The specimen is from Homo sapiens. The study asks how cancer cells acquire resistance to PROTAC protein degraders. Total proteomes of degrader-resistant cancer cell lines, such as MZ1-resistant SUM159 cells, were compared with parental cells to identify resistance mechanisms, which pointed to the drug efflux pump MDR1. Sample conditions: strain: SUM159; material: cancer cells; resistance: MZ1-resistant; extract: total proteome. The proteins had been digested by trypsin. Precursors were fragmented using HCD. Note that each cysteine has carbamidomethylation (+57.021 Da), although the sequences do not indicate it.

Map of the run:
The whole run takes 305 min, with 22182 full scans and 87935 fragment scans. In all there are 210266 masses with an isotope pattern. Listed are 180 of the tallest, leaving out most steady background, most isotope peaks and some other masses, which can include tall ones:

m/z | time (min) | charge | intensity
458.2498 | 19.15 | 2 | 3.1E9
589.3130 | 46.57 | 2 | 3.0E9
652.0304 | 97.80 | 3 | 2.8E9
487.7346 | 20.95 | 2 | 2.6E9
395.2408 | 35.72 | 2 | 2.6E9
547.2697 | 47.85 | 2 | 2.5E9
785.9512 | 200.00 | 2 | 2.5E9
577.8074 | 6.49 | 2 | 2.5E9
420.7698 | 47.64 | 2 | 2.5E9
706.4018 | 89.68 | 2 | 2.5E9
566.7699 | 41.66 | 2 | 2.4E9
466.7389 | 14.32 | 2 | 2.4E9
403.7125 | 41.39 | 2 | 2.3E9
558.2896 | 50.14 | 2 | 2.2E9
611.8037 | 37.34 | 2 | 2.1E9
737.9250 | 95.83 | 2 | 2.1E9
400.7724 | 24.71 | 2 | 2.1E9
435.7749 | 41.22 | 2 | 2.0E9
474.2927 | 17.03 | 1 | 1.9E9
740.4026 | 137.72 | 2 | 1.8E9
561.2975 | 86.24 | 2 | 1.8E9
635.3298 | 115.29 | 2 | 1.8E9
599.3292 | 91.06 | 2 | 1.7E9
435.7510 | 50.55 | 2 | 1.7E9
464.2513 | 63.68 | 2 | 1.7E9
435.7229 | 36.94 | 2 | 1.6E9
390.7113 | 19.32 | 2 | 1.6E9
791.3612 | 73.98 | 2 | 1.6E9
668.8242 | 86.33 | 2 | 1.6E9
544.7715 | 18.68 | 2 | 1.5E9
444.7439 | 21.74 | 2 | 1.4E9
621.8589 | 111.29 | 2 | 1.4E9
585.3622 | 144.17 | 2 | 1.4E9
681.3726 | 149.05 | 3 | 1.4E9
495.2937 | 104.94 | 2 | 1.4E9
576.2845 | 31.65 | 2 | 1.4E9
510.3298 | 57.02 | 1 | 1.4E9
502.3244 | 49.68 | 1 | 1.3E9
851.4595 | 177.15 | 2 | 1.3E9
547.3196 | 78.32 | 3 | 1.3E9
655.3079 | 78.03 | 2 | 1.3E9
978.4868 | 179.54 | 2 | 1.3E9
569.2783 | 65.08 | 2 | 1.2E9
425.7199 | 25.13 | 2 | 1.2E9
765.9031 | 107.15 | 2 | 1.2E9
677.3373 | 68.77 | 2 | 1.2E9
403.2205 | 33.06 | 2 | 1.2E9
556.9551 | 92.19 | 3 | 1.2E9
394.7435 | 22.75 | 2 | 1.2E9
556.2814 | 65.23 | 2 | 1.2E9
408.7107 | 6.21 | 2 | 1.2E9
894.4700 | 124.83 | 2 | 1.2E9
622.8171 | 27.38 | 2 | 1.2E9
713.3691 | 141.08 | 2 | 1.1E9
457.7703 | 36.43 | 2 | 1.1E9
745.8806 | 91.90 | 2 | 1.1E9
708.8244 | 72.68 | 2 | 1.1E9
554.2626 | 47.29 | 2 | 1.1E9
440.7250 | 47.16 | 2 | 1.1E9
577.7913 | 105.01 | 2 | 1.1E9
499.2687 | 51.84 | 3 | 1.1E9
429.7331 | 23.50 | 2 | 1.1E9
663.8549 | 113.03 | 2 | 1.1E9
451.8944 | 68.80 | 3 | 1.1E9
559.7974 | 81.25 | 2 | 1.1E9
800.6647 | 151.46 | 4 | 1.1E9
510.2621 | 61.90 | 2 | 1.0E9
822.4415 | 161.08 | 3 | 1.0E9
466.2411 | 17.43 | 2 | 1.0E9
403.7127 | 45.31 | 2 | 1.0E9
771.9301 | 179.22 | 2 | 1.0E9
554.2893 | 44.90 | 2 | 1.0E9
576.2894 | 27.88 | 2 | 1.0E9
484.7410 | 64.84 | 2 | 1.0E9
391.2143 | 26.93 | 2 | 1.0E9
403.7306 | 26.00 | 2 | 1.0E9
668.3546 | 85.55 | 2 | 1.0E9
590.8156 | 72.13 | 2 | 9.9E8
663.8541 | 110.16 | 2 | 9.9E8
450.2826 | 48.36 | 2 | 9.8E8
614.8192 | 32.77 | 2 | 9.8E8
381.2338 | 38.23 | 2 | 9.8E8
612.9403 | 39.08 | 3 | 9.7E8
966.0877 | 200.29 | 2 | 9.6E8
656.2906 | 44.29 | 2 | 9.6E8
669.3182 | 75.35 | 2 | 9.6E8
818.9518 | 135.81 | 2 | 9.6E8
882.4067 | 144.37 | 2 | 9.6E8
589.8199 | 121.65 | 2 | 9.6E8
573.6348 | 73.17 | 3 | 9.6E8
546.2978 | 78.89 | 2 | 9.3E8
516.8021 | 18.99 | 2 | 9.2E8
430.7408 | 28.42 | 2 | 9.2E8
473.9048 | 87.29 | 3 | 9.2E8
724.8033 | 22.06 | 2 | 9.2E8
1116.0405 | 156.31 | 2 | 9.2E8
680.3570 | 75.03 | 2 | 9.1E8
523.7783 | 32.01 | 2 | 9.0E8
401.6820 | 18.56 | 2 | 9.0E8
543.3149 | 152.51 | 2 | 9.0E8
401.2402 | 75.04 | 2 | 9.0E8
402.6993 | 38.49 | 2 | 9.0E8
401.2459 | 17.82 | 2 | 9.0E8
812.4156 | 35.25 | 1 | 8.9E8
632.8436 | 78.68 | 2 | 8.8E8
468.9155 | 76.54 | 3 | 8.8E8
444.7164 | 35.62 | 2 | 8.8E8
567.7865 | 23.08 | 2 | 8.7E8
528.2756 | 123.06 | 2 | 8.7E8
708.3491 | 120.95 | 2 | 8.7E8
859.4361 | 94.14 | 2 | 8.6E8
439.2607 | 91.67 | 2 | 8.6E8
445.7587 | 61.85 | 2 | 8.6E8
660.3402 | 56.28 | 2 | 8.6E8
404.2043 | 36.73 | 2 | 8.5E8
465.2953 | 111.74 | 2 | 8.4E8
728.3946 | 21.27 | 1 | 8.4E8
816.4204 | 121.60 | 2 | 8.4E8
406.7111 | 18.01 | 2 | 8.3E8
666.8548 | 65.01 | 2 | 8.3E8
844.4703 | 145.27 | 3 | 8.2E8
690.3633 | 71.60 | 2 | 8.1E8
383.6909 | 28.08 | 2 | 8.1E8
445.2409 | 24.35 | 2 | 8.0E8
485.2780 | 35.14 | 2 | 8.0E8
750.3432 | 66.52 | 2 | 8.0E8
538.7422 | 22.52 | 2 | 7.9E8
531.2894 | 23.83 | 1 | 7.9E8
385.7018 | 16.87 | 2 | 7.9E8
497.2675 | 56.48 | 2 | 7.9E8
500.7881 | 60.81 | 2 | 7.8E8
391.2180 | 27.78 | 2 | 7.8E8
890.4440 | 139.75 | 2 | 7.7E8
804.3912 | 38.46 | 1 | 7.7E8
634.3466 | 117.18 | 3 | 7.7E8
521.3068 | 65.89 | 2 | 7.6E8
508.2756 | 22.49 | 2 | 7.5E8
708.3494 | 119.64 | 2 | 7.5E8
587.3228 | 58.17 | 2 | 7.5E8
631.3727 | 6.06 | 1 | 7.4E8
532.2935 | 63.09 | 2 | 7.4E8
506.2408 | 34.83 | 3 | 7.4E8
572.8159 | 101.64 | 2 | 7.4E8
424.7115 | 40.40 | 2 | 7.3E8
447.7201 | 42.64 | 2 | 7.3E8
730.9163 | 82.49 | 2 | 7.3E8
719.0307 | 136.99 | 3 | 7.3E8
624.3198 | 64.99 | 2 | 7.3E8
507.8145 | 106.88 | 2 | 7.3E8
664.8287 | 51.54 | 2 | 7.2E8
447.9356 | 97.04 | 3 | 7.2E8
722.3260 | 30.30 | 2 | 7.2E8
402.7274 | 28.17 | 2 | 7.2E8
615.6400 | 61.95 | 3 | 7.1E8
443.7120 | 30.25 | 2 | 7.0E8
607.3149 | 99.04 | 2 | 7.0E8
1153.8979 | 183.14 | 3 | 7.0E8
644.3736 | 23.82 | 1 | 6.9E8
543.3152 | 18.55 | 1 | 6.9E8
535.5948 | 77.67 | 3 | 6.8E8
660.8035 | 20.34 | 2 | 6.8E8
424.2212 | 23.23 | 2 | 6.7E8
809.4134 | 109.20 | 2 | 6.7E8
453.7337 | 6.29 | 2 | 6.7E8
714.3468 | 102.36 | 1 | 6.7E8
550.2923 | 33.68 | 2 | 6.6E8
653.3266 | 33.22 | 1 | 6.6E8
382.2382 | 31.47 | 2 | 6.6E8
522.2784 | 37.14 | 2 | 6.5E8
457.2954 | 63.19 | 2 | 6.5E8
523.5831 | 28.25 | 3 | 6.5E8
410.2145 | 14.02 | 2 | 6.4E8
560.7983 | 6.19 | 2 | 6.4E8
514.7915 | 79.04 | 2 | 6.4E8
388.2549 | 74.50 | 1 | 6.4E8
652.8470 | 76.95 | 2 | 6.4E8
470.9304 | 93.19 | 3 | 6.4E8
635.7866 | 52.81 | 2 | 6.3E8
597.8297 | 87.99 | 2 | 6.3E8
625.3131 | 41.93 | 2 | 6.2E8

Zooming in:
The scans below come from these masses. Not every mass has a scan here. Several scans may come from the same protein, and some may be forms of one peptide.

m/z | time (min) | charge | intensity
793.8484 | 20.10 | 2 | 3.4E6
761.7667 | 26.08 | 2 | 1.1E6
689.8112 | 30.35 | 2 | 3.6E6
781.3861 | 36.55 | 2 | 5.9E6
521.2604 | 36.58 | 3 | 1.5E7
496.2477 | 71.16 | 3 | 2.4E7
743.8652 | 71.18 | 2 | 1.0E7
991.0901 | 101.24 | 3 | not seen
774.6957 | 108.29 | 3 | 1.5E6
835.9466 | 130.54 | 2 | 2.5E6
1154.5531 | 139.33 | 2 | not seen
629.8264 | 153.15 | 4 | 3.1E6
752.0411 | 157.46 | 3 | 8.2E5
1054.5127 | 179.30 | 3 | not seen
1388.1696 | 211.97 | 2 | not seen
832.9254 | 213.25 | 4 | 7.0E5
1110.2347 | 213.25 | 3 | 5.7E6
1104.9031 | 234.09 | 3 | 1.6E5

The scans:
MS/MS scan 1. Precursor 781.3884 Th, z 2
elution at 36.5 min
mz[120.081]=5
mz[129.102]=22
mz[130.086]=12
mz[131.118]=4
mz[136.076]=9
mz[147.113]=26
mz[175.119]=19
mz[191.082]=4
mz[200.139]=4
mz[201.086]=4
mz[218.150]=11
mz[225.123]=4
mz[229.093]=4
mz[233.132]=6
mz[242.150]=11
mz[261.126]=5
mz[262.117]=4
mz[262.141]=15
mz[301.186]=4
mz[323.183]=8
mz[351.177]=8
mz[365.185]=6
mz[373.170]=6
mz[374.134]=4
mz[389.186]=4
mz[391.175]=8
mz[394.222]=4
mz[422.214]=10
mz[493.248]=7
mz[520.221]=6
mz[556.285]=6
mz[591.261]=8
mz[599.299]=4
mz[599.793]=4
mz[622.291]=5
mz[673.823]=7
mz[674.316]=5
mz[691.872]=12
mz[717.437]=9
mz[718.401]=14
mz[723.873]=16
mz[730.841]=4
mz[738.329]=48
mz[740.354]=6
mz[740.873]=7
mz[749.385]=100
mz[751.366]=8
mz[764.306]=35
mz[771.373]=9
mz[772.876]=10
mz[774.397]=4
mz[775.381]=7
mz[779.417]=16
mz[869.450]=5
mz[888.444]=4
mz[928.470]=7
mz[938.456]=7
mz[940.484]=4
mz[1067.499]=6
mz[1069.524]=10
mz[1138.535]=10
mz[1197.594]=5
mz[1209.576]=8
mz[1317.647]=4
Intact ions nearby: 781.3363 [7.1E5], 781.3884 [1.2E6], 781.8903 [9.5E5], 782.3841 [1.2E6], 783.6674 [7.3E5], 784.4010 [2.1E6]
Best match: DNGIRPSSLEQM[Oxidation]AK
Confidence in the match: almost certain, 99%
Annotated peaks:
147.11 y1+
218.15 y2+
365.19 y3+
493.25 y4+
622.29 y5+
723.87 y13++
556.29 b5+
940.48 b9+
1069.52 b10+
1197.59 b11+
599.30 b11++
129.10 y1-H2O+
130.09 y1-NH3+
200.14 y2-H2O+
301.19 y3-CH4SO+
691.87 y13-CH4SO++
749.39 p-CH4SO++
772.88 p-NH3++

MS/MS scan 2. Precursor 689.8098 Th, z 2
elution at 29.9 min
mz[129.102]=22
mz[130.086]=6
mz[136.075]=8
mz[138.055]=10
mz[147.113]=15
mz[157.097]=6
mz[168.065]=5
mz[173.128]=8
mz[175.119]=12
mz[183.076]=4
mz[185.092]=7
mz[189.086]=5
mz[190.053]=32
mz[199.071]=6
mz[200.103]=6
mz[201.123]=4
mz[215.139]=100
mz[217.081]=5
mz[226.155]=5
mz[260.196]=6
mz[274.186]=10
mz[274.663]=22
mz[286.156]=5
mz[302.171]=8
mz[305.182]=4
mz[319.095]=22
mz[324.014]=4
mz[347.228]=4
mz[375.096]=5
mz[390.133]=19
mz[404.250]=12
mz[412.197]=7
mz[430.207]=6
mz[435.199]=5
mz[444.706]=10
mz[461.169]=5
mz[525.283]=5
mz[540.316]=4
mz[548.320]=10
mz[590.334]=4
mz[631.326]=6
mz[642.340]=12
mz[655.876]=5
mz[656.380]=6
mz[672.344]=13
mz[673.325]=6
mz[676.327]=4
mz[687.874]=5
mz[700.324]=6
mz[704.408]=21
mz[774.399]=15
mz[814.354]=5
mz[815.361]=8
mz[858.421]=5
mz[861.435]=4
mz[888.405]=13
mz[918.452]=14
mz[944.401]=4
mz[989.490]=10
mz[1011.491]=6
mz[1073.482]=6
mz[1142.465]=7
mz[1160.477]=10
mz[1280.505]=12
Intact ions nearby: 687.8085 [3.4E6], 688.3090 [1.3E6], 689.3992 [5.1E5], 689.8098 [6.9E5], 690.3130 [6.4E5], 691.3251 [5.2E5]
Best match: [Acetyl]-M[Oxidation]EAAGSPAATETGK
Confidence in the match: almost certain, 99%
Annotated peaks:
147.11 y1+
305.18 y3+
774.40 y8+
861.44 y9+
918.45 y10+
989.49 y11+
190.05 b1+
319.10 b2+
390.13 b3+
461.17 b4+
129.10 y1-H2O+
130.09 y1-NH3+
200.10 int AAG

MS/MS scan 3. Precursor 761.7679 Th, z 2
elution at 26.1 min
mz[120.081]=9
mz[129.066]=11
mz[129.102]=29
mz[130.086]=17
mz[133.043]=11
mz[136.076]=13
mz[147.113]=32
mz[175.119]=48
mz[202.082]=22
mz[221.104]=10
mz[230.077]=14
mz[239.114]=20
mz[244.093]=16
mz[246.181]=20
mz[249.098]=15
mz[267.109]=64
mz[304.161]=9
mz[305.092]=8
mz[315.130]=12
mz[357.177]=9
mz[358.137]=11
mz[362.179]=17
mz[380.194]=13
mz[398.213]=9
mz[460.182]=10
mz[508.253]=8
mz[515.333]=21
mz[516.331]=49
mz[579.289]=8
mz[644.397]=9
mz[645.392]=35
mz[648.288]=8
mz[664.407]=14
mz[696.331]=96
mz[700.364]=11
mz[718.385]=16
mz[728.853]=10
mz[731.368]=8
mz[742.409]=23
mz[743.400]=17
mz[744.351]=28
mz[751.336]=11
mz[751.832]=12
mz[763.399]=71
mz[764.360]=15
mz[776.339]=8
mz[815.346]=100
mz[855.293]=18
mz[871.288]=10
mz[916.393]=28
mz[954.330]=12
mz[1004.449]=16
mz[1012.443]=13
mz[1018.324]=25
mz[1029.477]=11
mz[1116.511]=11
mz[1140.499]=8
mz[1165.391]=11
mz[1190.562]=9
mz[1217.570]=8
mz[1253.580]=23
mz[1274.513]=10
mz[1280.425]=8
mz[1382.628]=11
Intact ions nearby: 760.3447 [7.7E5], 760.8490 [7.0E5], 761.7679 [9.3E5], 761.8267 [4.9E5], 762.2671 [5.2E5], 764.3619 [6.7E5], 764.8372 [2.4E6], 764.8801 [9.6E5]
Best match: GANDFM[Dioxidation]CDEM[Oxidation]ER
Confidence in the match: about even, 40%
Annotated peaks:
175.12 y1+
304.16 y2+
855.29 y6+
1018.32 y7+
1165.39 y8+
1280.43 y9+
129.07 b2+
358.14 b4+
954.33 y7-CH4SO+
120.08 immonium F
133.04 immonium C(cam)

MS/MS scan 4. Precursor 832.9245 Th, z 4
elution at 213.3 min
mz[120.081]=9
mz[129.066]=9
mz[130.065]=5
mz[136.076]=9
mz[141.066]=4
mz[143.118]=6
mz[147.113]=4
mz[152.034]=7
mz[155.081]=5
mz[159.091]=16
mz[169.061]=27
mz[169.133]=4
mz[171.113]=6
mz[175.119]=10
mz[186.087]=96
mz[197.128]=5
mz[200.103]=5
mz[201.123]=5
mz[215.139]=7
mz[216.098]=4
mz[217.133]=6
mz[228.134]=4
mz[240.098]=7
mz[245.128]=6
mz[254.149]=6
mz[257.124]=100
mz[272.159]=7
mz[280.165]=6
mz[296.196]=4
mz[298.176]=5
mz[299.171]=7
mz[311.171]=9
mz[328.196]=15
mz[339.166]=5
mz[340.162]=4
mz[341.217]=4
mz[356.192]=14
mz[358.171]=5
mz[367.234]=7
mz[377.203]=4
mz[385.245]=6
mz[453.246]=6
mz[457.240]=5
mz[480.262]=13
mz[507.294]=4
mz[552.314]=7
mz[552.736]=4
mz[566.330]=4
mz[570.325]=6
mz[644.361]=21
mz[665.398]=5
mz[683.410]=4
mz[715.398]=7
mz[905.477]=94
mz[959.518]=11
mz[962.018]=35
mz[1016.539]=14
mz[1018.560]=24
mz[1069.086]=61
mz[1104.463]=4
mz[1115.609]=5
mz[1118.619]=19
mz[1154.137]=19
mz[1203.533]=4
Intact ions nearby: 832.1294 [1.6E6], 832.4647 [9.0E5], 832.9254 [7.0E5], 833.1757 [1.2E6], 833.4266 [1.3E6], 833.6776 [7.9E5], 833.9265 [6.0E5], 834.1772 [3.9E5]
Best match: EALDHM[Oxidation]VEYVAQNTPVTWLVGPFAPGITEK
Confidence in the match: highly likely, 90%
Annotated peaks:
147.11 y1+
377.20 y3+
644.36 y6+
715.40 y7+
959.52 y9+
480.26 y9++
1016.54 y10+
1115.61 y11+
1104.46 b9+
552.74 b9++
1203.53 b10+
120.08 immonium F
136.08 immonium Y
159.09 immonium W

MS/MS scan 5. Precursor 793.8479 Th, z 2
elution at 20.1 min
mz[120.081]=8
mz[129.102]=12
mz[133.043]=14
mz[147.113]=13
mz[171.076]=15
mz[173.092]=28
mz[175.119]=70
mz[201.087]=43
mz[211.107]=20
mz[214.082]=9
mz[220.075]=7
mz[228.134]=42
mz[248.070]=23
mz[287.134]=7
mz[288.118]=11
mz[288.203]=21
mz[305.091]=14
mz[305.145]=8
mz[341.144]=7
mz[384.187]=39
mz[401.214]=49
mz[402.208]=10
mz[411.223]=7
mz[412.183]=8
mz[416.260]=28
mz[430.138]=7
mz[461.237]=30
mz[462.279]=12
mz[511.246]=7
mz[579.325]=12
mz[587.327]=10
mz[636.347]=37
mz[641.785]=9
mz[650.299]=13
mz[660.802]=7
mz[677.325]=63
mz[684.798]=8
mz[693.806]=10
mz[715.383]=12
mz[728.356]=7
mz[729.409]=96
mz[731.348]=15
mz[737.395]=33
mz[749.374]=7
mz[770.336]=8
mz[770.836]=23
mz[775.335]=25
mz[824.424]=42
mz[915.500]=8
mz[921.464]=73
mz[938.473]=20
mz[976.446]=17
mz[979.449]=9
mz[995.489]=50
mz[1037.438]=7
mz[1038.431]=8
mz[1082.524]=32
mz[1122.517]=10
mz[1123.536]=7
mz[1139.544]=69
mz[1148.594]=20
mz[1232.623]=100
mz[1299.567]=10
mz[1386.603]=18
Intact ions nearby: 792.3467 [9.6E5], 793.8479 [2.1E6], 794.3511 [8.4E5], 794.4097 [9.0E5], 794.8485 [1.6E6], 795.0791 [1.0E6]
Best match: AESCGSGNSTGYQIR
Confidence in the match: almost certain, 99%
Annotated peaks:
175.12 y1+
288.20 y2+
416.26 y3+
579.33 y4+
636.35 y5+
737.40 y6+
824.42 y7+
938.47 y8+
995.49 y9+
1082.52 y10+
1139.54 y11+
1299.57 y12+
1386.60 y13+
693.81 y13++
201.09 b2+
288.12 b3+
1122.52 y11-NH3+
684.80 y13-H2O++
430.14 b4-H2O+
173.09 a2+
305.09 int SCG
133.04 immonium C(cam)

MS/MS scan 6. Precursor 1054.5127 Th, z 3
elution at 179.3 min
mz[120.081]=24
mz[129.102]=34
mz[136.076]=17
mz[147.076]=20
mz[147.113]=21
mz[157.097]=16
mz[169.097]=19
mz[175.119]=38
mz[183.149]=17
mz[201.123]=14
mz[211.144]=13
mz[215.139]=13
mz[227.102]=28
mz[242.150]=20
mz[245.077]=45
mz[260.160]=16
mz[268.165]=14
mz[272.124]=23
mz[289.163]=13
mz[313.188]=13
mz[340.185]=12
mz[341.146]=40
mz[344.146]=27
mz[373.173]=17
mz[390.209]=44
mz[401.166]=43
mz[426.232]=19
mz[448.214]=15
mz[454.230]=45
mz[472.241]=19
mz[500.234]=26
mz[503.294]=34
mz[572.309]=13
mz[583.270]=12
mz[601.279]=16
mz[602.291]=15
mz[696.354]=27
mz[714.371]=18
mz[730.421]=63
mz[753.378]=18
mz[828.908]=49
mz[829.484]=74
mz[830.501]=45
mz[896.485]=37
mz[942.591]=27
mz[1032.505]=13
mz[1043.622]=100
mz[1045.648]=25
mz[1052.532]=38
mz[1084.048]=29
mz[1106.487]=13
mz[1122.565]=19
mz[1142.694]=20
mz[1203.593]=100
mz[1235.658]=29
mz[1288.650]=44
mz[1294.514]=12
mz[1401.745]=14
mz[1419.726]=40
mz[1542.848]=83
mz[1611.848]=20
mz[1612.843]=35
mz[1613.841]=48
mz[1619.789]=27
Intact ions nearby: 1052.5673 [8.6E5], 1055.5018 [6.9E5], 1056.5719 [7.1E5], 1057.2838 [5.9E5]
Best match: FRFNFLAPELPAVSEFSTSETM[Oxidation]GHSADR at M+2
Confidence in the match: about even, 60%
Annotated peaks:
175.12 y1+
448.21 y4+
1294.51 y12+
896.49 b7+
1122.57 b9+
1235.66 b10+
1032.51 p-CH4SO+++
120.08 immonium F

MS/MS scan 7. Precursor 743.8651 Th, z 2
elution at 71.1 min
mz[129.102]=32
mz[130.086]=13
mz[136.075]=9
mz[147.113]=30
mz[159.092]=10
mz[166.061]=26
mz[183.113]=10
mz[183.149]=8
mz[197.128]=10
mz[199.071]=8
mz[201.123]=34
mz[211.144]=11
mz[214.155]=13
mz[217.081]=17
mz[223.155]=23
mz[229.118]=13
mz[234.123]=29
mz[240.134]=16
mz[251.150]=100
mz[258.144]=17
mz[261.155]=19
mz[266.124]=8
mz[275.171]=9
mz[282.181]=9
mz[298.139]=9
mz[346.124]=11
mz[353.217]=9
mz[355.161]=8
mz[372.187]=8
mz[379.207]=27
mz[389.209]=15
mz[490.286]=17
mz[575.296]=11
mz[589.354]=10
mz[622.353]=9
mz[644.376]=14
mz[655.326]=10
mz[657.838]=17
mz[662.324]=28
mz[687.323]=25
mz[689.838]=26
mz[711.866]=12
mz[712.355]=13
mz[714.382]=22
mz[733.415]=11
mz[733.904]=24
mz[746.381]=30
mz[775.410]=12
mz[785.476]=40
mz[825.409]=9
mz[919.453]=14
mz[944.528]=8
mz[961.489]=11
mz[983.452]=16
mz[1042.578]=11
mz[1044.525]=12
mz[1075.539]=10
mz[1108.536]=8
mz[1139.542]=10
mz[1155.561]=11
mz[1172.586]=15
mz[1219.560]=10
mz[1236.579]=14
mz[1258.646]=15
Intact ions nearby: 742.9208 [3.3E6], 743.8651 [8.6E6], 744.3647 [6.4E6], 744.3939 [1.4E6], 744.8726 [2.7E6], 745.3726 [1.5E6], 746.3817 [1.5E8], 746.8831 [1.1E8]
Best match: LHQM[Oxidation]WLSWNQK
Confidence in the match: almost certain, 99%
Annotated peaks:
147.11 y1+
275.17 y2+
389.21 y3+
575.30 y4+
662.32 y5+
775.41 y6+
961.49 y7+
1108.54 y8+
1236.58 y9+
687.32 y10++
251.15 b2+
379.21 b3+
825.41 b6+
129.10 y1-H2O+
130.09 y1-NH3+
258.14 y2-NH3+
372.19 y3-NH3+
1044.53 y8-CH4SO+
1172.59 y9-CH4SO+
1219.56 y9-NH3+
655.33 y10-CH4SO++
223.16 a2+
711.87 p-CH4SO++
159.09 immonium W

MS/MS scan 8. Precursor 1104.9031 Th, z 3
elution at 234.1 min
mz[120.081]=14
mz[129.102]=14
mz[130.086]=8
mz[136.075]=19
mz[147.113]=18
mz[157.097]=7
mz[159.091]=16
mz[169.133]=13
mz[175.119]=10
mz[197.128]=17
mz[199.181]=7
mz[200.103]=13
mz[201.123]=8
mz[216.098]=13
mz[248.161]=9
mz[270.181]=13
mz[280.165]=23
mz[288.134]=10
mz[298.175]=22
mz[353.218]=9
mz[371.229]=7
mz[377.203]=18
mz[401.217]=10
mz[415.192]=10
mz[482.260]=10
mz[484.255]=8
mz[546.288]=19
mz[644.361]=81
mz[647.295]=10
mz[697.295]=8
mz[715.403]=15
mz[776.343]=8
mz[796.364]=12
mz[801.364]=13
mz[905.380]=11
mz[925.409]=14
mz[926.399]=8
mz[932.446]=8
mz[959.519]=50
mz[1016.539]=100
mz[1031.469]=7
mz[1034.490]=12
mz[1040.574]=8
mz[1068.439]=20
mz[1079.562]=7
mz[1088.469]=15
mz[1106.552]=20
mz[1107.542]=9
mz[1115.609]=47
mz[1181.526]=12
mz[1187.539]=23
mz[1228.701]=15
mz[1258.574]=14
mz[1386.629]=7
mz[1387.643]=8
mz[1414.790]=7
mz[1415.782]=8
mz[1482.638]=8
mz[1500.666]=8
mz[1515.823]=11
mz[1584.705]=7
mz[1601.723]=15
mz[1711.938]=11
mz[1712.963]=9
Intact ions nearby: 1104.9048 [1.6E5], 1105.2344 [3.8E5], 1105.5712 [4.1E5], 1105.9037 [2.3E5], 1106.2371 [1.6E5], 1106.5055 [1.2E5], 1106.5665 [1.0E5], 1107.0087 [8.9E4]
Against scan 4, the neutral mass is about 15.98 Da lighter. Recurring here: that scan's y1+, y3+, y6+, y7+, y9+, y10+ and y11+. Moved by the same mass: scan 4's b9+ to 1088.47, b10+ to 1187.54.
Best match: EALDHMVEYVAQNTPVTWLVGPFAPGITEK
Confidence in the match: highly likely, 90%
Annotated peaks:
147.11 y1+
377.20 y3+
644.36 y6+
715.40 y7+
959.52 y9+
1016.54 y10+
1115.61 y11+
1228.70 y12+
1515.82 y14+
1711.94 y16+
697.30 b6+
796.36 b7+
925.41 b8+
1088.47 b9+
1187.54 b10+
1258.57 b11+
1386.63 b12+
1500.67 b13+
1601.72 b14+
801.36 b14++
129.10 y1-H2O+
130.09 y1-NH3+
1584.71 b14-NH3+
157.10 int VG
169.13 int PV-CO
197.13 int PV
200.10 int AQ
201.12 int VT
216.10 int NT
270.18 int LVG
280.17 int TPV-H2O
288.13 int TW
298.18 int TPV
401.22 int TWL
415.19 int AQNT
484.26 int PVTW
120.08 immonium F
136.08 immonium Y
159.09 immonium W
1387.64 b12+ 13C

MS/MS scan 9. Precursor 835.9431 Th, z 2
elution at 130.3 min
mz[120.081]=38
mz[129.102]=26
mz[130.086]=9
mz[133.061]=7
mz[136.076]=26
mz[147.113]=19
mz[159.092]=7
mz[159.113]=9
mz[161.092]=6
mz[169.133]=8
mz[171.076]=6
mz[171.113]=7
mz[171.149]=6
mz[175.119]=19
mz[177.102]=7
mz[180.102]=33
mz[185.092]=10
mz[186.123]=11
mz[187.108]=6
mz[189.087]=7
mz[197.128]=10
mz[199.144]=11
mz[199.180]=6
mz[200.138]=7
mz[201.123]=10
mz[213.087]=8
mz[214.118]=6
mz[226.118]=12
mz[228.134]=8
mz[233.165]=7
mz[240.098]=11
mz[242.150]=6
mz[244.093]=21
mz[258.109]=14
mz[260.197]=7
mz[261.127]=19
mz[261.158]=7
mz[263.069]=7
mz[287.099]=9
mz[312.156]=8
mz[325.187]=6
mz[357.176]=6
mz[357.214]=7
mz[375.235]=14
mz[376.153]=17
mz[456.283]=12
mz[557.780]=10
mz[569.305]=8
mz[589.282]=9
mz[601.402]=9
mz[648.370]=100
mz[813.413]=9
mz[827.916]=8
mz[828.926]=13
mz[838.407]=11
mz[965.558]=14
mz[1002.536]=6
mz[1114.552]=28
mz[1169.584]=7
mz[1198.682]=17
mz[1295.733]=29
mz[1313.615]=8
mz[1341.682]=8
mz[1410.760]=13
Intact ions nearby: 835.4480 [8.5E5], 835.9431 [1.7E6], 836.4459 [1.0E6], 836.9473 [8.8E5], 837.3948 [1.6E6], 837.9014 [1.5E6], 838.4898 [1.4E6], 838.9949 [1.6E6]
Best match: LM[Oxidation]DPPSNEAVLLSIR
Confidence in the match: highly likely, 90%
Annotated peaks:
175.12 y1+
375.24 y3+
601.40 y5+
1198.68 y11+
1295.73 y12+
648.37 y12++
1410.76 y13+
261.13 b2+
376.15 b3+
197.13 b2-CH4SO+
312.16 b3-CH4SO+

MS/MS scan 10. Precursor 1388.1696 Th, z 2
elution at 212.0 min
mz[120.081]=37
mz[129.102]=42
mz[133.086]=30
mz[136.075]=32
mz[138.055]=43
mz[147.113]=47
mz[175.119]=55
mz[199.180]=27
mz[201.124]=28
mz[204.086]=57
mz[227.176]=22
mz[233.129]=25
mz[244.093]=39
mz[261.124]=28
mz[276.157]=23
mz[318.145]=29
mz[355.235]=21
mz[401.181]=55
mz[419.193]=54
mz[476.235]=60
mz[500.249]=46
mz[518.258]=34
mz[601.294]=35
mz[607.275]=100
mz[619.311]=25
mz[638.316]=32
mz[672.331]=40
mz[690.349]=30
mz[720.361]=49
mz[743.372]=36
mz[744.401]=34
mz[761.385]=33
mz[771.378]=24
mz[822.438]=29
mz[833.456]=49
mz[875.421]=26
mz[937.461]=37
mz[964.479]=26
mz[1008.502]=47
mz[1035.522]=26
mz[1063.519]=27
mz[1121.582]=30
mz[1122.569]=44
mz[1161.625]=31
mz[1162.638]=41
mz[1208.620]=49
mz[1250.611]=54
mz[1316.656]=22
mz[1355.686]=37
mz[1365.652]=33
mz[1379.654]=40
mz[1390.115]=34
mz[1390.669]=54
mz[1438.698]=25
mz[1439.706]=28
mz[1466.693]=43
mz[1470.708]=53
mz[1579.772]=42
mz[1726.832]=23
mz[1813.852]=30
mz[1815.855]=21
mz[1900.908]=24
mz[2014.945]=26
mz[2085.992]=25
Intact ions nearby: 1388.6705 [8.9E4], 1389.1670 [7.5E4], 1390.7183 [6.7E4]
Best match: PYGTVTAANSSFLTDGASAMLIMAEEK
Confidence in the match: almost certain, 99%
Annotated peaks:
147.11 y1+
276.16 y2+
476.24 y4+
607.28 y5+
720.36 y6+
833.46 y7+
964.48 y8+
1035.52 y9+
1122.57 y10+
1250.61 y12+
1365.65 y13+
1466.69 y14+
1579.77 y15+
1726.83 y16+
1813.85 y17+
1900.91 y18+
2014.95 y19+
2085.99 y20+
261.12 b2+
318.15 b3+
419.19 b4+
518.26 b5+
619.31 b6+
690.35 b7+
761.39 b8+
875.42 b9+
129.10 y1-H2O+
401.18 b4-H2O+
500.25 b5-H2O+
601.29 b6-H2O+
672.33 b7-H2O+
743.37 b8-H2O+
233.13 a2+
1379.65 p-NH3++
199.18 int LI-CO
201.12 int TV
227.18 int LI
244.09 int DGA
120.08 immonium F
136.08 immonium Y

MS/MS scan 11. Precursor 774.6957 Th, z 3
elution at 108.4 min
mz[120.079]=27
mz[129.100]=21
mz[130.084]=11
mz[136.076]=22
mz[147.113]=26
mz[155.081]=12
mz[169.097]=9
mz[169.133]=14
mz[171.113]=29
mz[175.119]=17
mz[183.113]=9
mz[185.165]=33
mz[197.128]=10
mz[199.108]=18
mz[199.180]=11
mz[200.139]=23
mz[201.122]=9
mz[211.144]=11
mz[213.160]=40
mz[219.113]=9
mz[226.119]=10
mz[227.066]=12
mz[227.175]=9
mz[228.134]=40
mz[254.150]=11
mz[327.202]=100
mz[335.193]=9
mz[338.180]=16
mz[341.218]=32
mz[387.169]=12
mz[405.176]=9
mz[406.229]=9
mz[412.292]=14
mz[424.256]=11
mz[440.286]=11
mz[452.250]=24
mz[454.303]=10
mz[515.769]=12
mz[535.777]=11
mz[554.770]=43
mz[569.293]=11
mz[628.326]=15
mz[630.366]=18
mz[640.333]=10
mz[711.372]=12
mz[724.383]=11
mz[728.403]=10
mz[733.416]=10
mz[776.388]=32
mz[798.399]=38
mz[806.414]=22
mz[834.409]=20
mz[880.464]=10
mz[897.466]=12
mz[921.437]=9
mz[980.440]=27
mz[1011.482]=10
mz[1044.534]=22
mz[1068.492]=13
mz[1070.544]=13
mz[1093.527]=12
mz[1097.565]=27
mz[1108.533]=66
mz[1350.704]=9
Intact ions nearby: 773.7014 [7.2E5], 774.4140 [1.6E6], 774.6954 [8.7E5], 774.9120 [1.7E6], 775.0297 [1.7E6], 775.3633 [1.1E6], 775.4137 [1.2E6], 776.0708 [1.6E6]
Best match: VASM[Oxidation]PLISSTCDM[Oxidation]VSAAYASTK
Confidence in the match: almost certain, 99%
Annotated peaks:
147.11 y1+
335.19 y3+
406.23 y4+
569.29 y5+
640.33 y6+
711.37 y7+
798.40 y8+
897.47 y9+
171.11 b2+
405.18 b4+
728.40 b7+
129.10 y1-H2O+
130.08 y1-NH3+
387.17 b4-H2O+
136.08 immonium Y

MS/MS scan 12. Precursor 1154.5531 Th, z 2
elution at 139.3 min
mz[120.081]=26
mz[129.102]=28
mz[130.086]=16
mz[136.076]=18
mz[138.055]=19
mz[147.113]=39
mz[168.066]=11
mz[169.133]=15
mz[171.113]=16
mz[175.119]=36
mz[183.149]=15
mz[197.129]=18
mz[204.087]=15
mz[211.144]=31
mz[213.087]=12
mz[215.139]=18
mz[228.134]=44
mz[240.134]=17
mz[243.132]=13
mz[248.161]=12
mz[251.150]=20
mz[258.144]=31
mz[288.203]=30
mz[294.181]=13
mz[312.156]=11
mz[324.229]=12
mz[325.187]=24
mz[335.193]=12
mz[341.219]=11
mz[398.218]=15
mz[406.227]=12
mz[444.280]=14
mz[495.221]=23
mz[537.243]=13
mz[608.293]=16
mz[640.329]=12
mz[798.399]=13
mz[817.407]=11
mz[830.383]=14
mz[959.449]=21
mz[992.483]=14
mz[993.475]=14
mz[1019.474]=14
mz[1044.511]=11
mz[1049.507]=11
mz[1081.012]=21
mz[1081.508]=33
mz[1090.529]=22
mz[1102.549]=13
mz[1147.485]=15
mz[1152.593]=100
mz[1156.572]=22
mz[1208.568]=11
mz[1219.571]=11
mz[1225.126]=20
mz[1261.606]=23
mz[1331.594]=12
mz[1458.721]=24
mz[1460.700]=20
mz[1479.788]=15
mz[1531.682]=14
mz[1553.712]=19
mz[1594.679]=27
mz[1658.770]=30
Best match: VASMPLISSTCDM[Oxidation]VSAAYASTK at M+2
Confidence in the match: almost certain, 99%
Annotated peaks:
147.11 y1+
248.16 y2+
335.19 y3+
406.23 y4+
640.33 y6+
798.40 y8+
1044.51 y10+
1594.68 y15+
959.45 y18++
171.11 b2+
258.14 b3+
129.10 y1-H2O+
130.09 y1-NH3+
240.13 b3-H2O+
324.23 int PLI
136.08 immonium Y

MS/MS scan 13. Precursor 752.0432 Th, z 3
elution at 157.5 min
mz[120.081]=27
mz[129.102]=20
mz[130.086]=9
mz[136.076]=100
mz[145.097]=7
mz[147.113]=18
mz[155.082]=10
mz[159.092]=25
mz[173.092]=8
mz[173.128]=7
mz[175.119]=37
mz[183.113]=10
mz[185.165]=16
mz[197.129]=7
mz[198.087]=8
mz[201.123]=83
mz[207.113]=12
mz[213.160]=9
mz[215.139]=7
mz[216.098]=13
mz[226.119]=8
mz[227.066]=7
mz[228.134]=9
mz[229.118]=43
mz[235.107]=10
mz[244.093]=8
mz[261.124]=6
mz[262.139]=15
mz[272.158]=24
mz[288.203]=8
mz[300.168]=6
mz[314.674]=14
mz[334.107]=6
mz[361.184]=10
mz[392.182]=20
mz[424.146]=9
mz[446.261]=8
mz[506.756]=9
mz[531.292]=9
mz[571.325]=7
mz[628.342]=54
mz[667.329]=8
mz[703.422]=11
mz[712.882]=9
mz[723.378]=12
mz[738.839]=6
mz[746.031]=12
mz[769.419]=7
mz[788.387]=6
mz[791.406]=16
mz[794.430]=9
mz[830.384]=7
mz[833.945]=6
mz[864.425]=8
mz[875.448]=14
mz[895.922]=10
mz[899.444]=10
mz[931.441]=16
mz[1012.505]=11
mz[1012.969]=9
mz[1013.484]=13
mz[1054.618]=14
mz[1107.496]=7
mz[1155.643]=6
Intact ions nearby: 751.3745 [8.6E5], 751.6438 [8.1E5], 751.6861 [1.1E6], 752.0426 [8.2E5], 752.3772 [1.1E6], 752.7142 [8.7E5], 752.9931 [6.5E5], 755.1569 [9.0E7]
Best match: QDNTEELWLLHSNIDAIDK
Confidence in the match: highly likely, 90%
Annotated peaks:
147.11 y1+
262.14 y2+
446.26 y4+
875.45 y8+
1012.51 y9+
506.76 y9++
712.88 y12++
769.42 y13++
833.95 y14++
244.09 b2+
129.10 y1-H2O+
130.09 y1-NH3+
227.07 b2-NH3+
895.92 b15-H2O++
931.44 b16-H2O++
216.10 a2+
746.03 p-H2O+++
159.09 immonium W

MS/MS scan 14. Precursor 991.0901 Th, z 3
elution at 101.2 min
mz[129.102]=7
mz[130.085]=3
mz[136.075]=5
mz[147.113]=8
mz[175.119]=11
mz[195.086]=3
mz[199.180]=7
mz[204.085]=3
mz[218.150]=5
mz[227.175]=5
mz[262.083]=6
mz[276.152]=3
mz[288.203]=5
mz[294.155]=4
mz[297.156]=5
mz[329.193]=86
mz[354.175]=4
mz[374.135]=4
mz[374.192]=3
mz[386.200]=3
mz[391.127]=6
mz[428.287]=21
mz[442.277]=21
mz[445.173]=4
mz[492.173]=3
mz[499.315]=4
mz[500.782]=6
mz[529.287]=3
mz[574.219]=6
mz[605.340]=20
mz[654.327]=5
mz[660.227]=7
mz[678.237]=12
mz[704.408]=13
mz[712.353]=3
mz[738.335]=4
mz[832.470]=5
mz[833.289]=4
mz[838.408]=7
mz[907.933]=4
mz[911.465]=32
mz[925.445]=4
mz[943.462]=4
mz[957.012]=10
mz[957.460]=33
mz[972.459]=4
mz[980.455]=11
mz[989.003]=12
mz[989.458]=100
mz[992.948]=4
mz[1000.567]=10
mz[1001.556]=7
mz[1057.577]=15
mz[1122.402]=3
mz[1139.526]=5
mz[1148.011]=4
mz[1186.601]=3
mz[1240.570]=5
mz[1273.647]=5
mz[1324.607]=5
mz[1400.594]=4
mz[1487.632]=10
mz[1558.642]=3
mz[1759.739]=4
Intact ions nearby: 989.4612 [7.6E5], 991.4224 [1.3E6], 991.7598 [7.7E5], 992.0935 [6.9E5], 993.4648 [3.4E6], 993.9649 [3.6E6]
Best match: TCETGEPM[Oxidation]EAESGDTSSEGPAQVYLPGR
Confidence in the match: almost certain, 99%
Annotated peaks:
175.12 y1+
329.19 y3+
442.28 y4+
605.34 y5+
704.41 y6+
832.47 y7+
1000.57 y9+
500.78 y9++
1057.58 y10+
529.29 y10++
1186.60 y11+
1273.65 y12+
925.45 y18++
262.08 b2+
391.13 b3+
492.17 b4+
678.24 b6+
1122.40 b10+
660.23 b6-H2O+
297.16 int PAQ
354.18 int GPAQ
374.14 int EPM[Oxidation]
445.17 int PM[Oxidation]EA
574.22 int PM[Oxidation]EAE
136.08 immonium Y

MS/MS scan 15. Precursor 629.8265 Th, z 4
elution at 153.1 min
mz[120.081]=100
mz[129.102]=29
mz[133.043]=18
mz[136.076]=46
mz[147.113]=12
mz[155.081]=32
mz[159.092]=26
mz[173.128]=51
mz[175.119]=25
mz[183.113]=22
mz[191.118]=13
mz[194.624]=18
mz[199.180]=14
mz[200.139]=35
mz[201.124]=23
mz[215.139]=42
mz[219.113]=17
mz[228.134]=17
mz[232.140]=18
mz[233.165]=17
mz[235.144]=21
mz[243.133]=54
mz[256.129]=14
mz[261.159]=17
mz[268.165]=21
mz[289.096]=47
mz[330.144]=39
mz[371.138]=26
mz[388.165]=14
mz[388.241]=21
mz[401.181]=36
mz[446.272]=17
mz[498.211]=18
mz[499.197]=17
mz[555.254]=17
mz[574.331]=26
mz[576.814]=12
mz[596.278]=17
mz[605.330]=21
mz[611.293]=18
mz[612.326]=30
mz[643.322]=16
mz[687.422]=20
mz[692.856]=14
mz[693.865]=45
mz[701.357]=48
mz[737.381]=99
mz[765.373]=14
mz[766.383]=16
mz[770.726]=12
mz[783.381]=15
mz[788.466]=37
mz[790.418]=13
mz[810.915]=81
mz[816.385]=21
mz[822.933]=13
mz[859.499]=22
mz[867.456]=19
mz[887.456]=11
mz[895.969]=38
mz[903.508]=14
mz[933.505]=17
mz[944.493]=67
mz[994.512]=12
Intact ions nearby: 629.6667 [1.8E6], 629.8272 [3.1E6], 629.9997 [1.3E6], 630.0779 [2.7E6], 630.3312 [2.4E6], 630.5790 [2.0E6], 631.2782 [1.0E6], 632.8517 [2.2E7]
Best match: QVCQLPGLFSYAQHIASIDGRR
Confidence in the match: almost certain, 99%
Annotated peaks:
175.12 y1+
388.24 y3+
194.62 y3++
576.81 y10++
693.87 y12++
737.38 y13++
810.92 y14++
867.46 y15++
895.97 y16++
944.49 y17++
228.13 b2+
388.17 b3+
783.38 b7+
243.13 y4-H2O++
887.46 y16-NH3++
371.14 b3-NH3+
498.21 b4-H2O+
499.20 b4-NH3+
611.29 b5-H2O+
765.37 b7-H2O+
200.14 a2+
155.08 int PG
173.13 int SI-CO
183.11 int SI-H2O
201.12 int SI
233.17 int LF-CO
261.16 int LF
268.17 int LPG
289.10 int CQ
120.08 immonium F
133.04 immonium C(cam)
136.08 immonium Y

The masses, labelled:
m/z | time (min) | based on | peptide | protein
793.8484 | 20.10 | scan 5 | AESCGSGNSTGYQIR | DHX36
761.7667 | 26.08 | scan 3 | GANDFM[Dioxidation]CDEM[Oxidation]ER (only a guess) | TCP1, if the peptide is right
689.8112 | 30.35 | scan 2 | [Acetyl]-M[Oxidation]EAAGSPAATETGK | PYM1
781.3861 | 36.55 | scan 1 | DNGIRPSSLEQM[Oxidation]AK | HADHB
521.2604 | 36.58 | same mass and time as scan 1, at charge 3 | DNGIRPSSLEQM[Oxidation]AK | HADHB
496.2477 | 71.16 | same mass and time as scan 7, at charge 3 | LHQM[Oxidation]WLSWNQK | PLIN3
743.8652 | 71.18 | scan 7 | LHQM[Oxidation]WLSWNQK | PLIN3
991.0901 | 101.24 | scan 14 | TCETGEPM[Oxidation]EAESGDTSSEGPAQVYLPGR | GRWD1
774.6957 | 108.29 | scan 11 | VASM[Oxidation]PLISSTCDM[Oxidation]VSAAYASTK | PLIN3
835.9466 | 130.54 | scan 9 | LM[Oxidation]DPPSNEAVLLSIR | DHX36
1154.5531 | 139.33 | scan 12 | VASMPLISSTCDM[Oxidation]VSAAYASTK at M+2 | PLIN3
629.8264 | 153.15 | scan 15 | QVCQLPGLFSYAQHIASIDGRR | MTCH2
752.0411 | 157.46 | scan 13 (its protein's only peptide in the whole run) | QDNTEELWLLHSNIDAIDK | MTMR9 (rests on one peptide)
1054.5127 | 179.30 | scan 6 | FRFNFLAPELPAVSEFSTSETM[Oxidation]GHSADR at M+2 (uncertain) | HADHB, if the peptide is right
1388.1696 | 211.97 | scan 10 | PYGTVTAANSSFLTDGASAMLIMAEEK | HADHB
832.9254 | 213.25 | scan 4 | EALDHM[Oxidation]VEYVAQNTPVTWLVGPFAPGITEK | PLIN3
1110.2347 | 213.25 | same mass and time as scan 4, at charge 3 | EALDHM[Oxidation]VEYVAQNTPVTWLVGPFAPGITEK | PLIN3
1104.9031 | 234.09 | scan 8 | EALDHMVEYVAQNTPVTWLVGPFAPGITEK | PLIN3

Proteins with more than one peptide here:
- Scans 1 and 10: 2 peptides of Trifunctional enzyme subunit beta, mitochondrial (HADHB, P55084). These scans cover residues 278-291 and 299-325 of its 474 residues. Scan 6 may belong here too.
- Scans 4, 7, 8, 11 and 12: 3 peptides of Perilipin-3 (PLIN3, O60664). These scans cover residues 29-50, 297-307 and 399-428 of its 434 residues.
- Scans 5 and 9: 2 peptides of ATP-dependent DNA/RNA helicase DHX36 (DHX36, Q9H2U1). These scans cover residues 281-295 and 658-672 of its 1008 residues.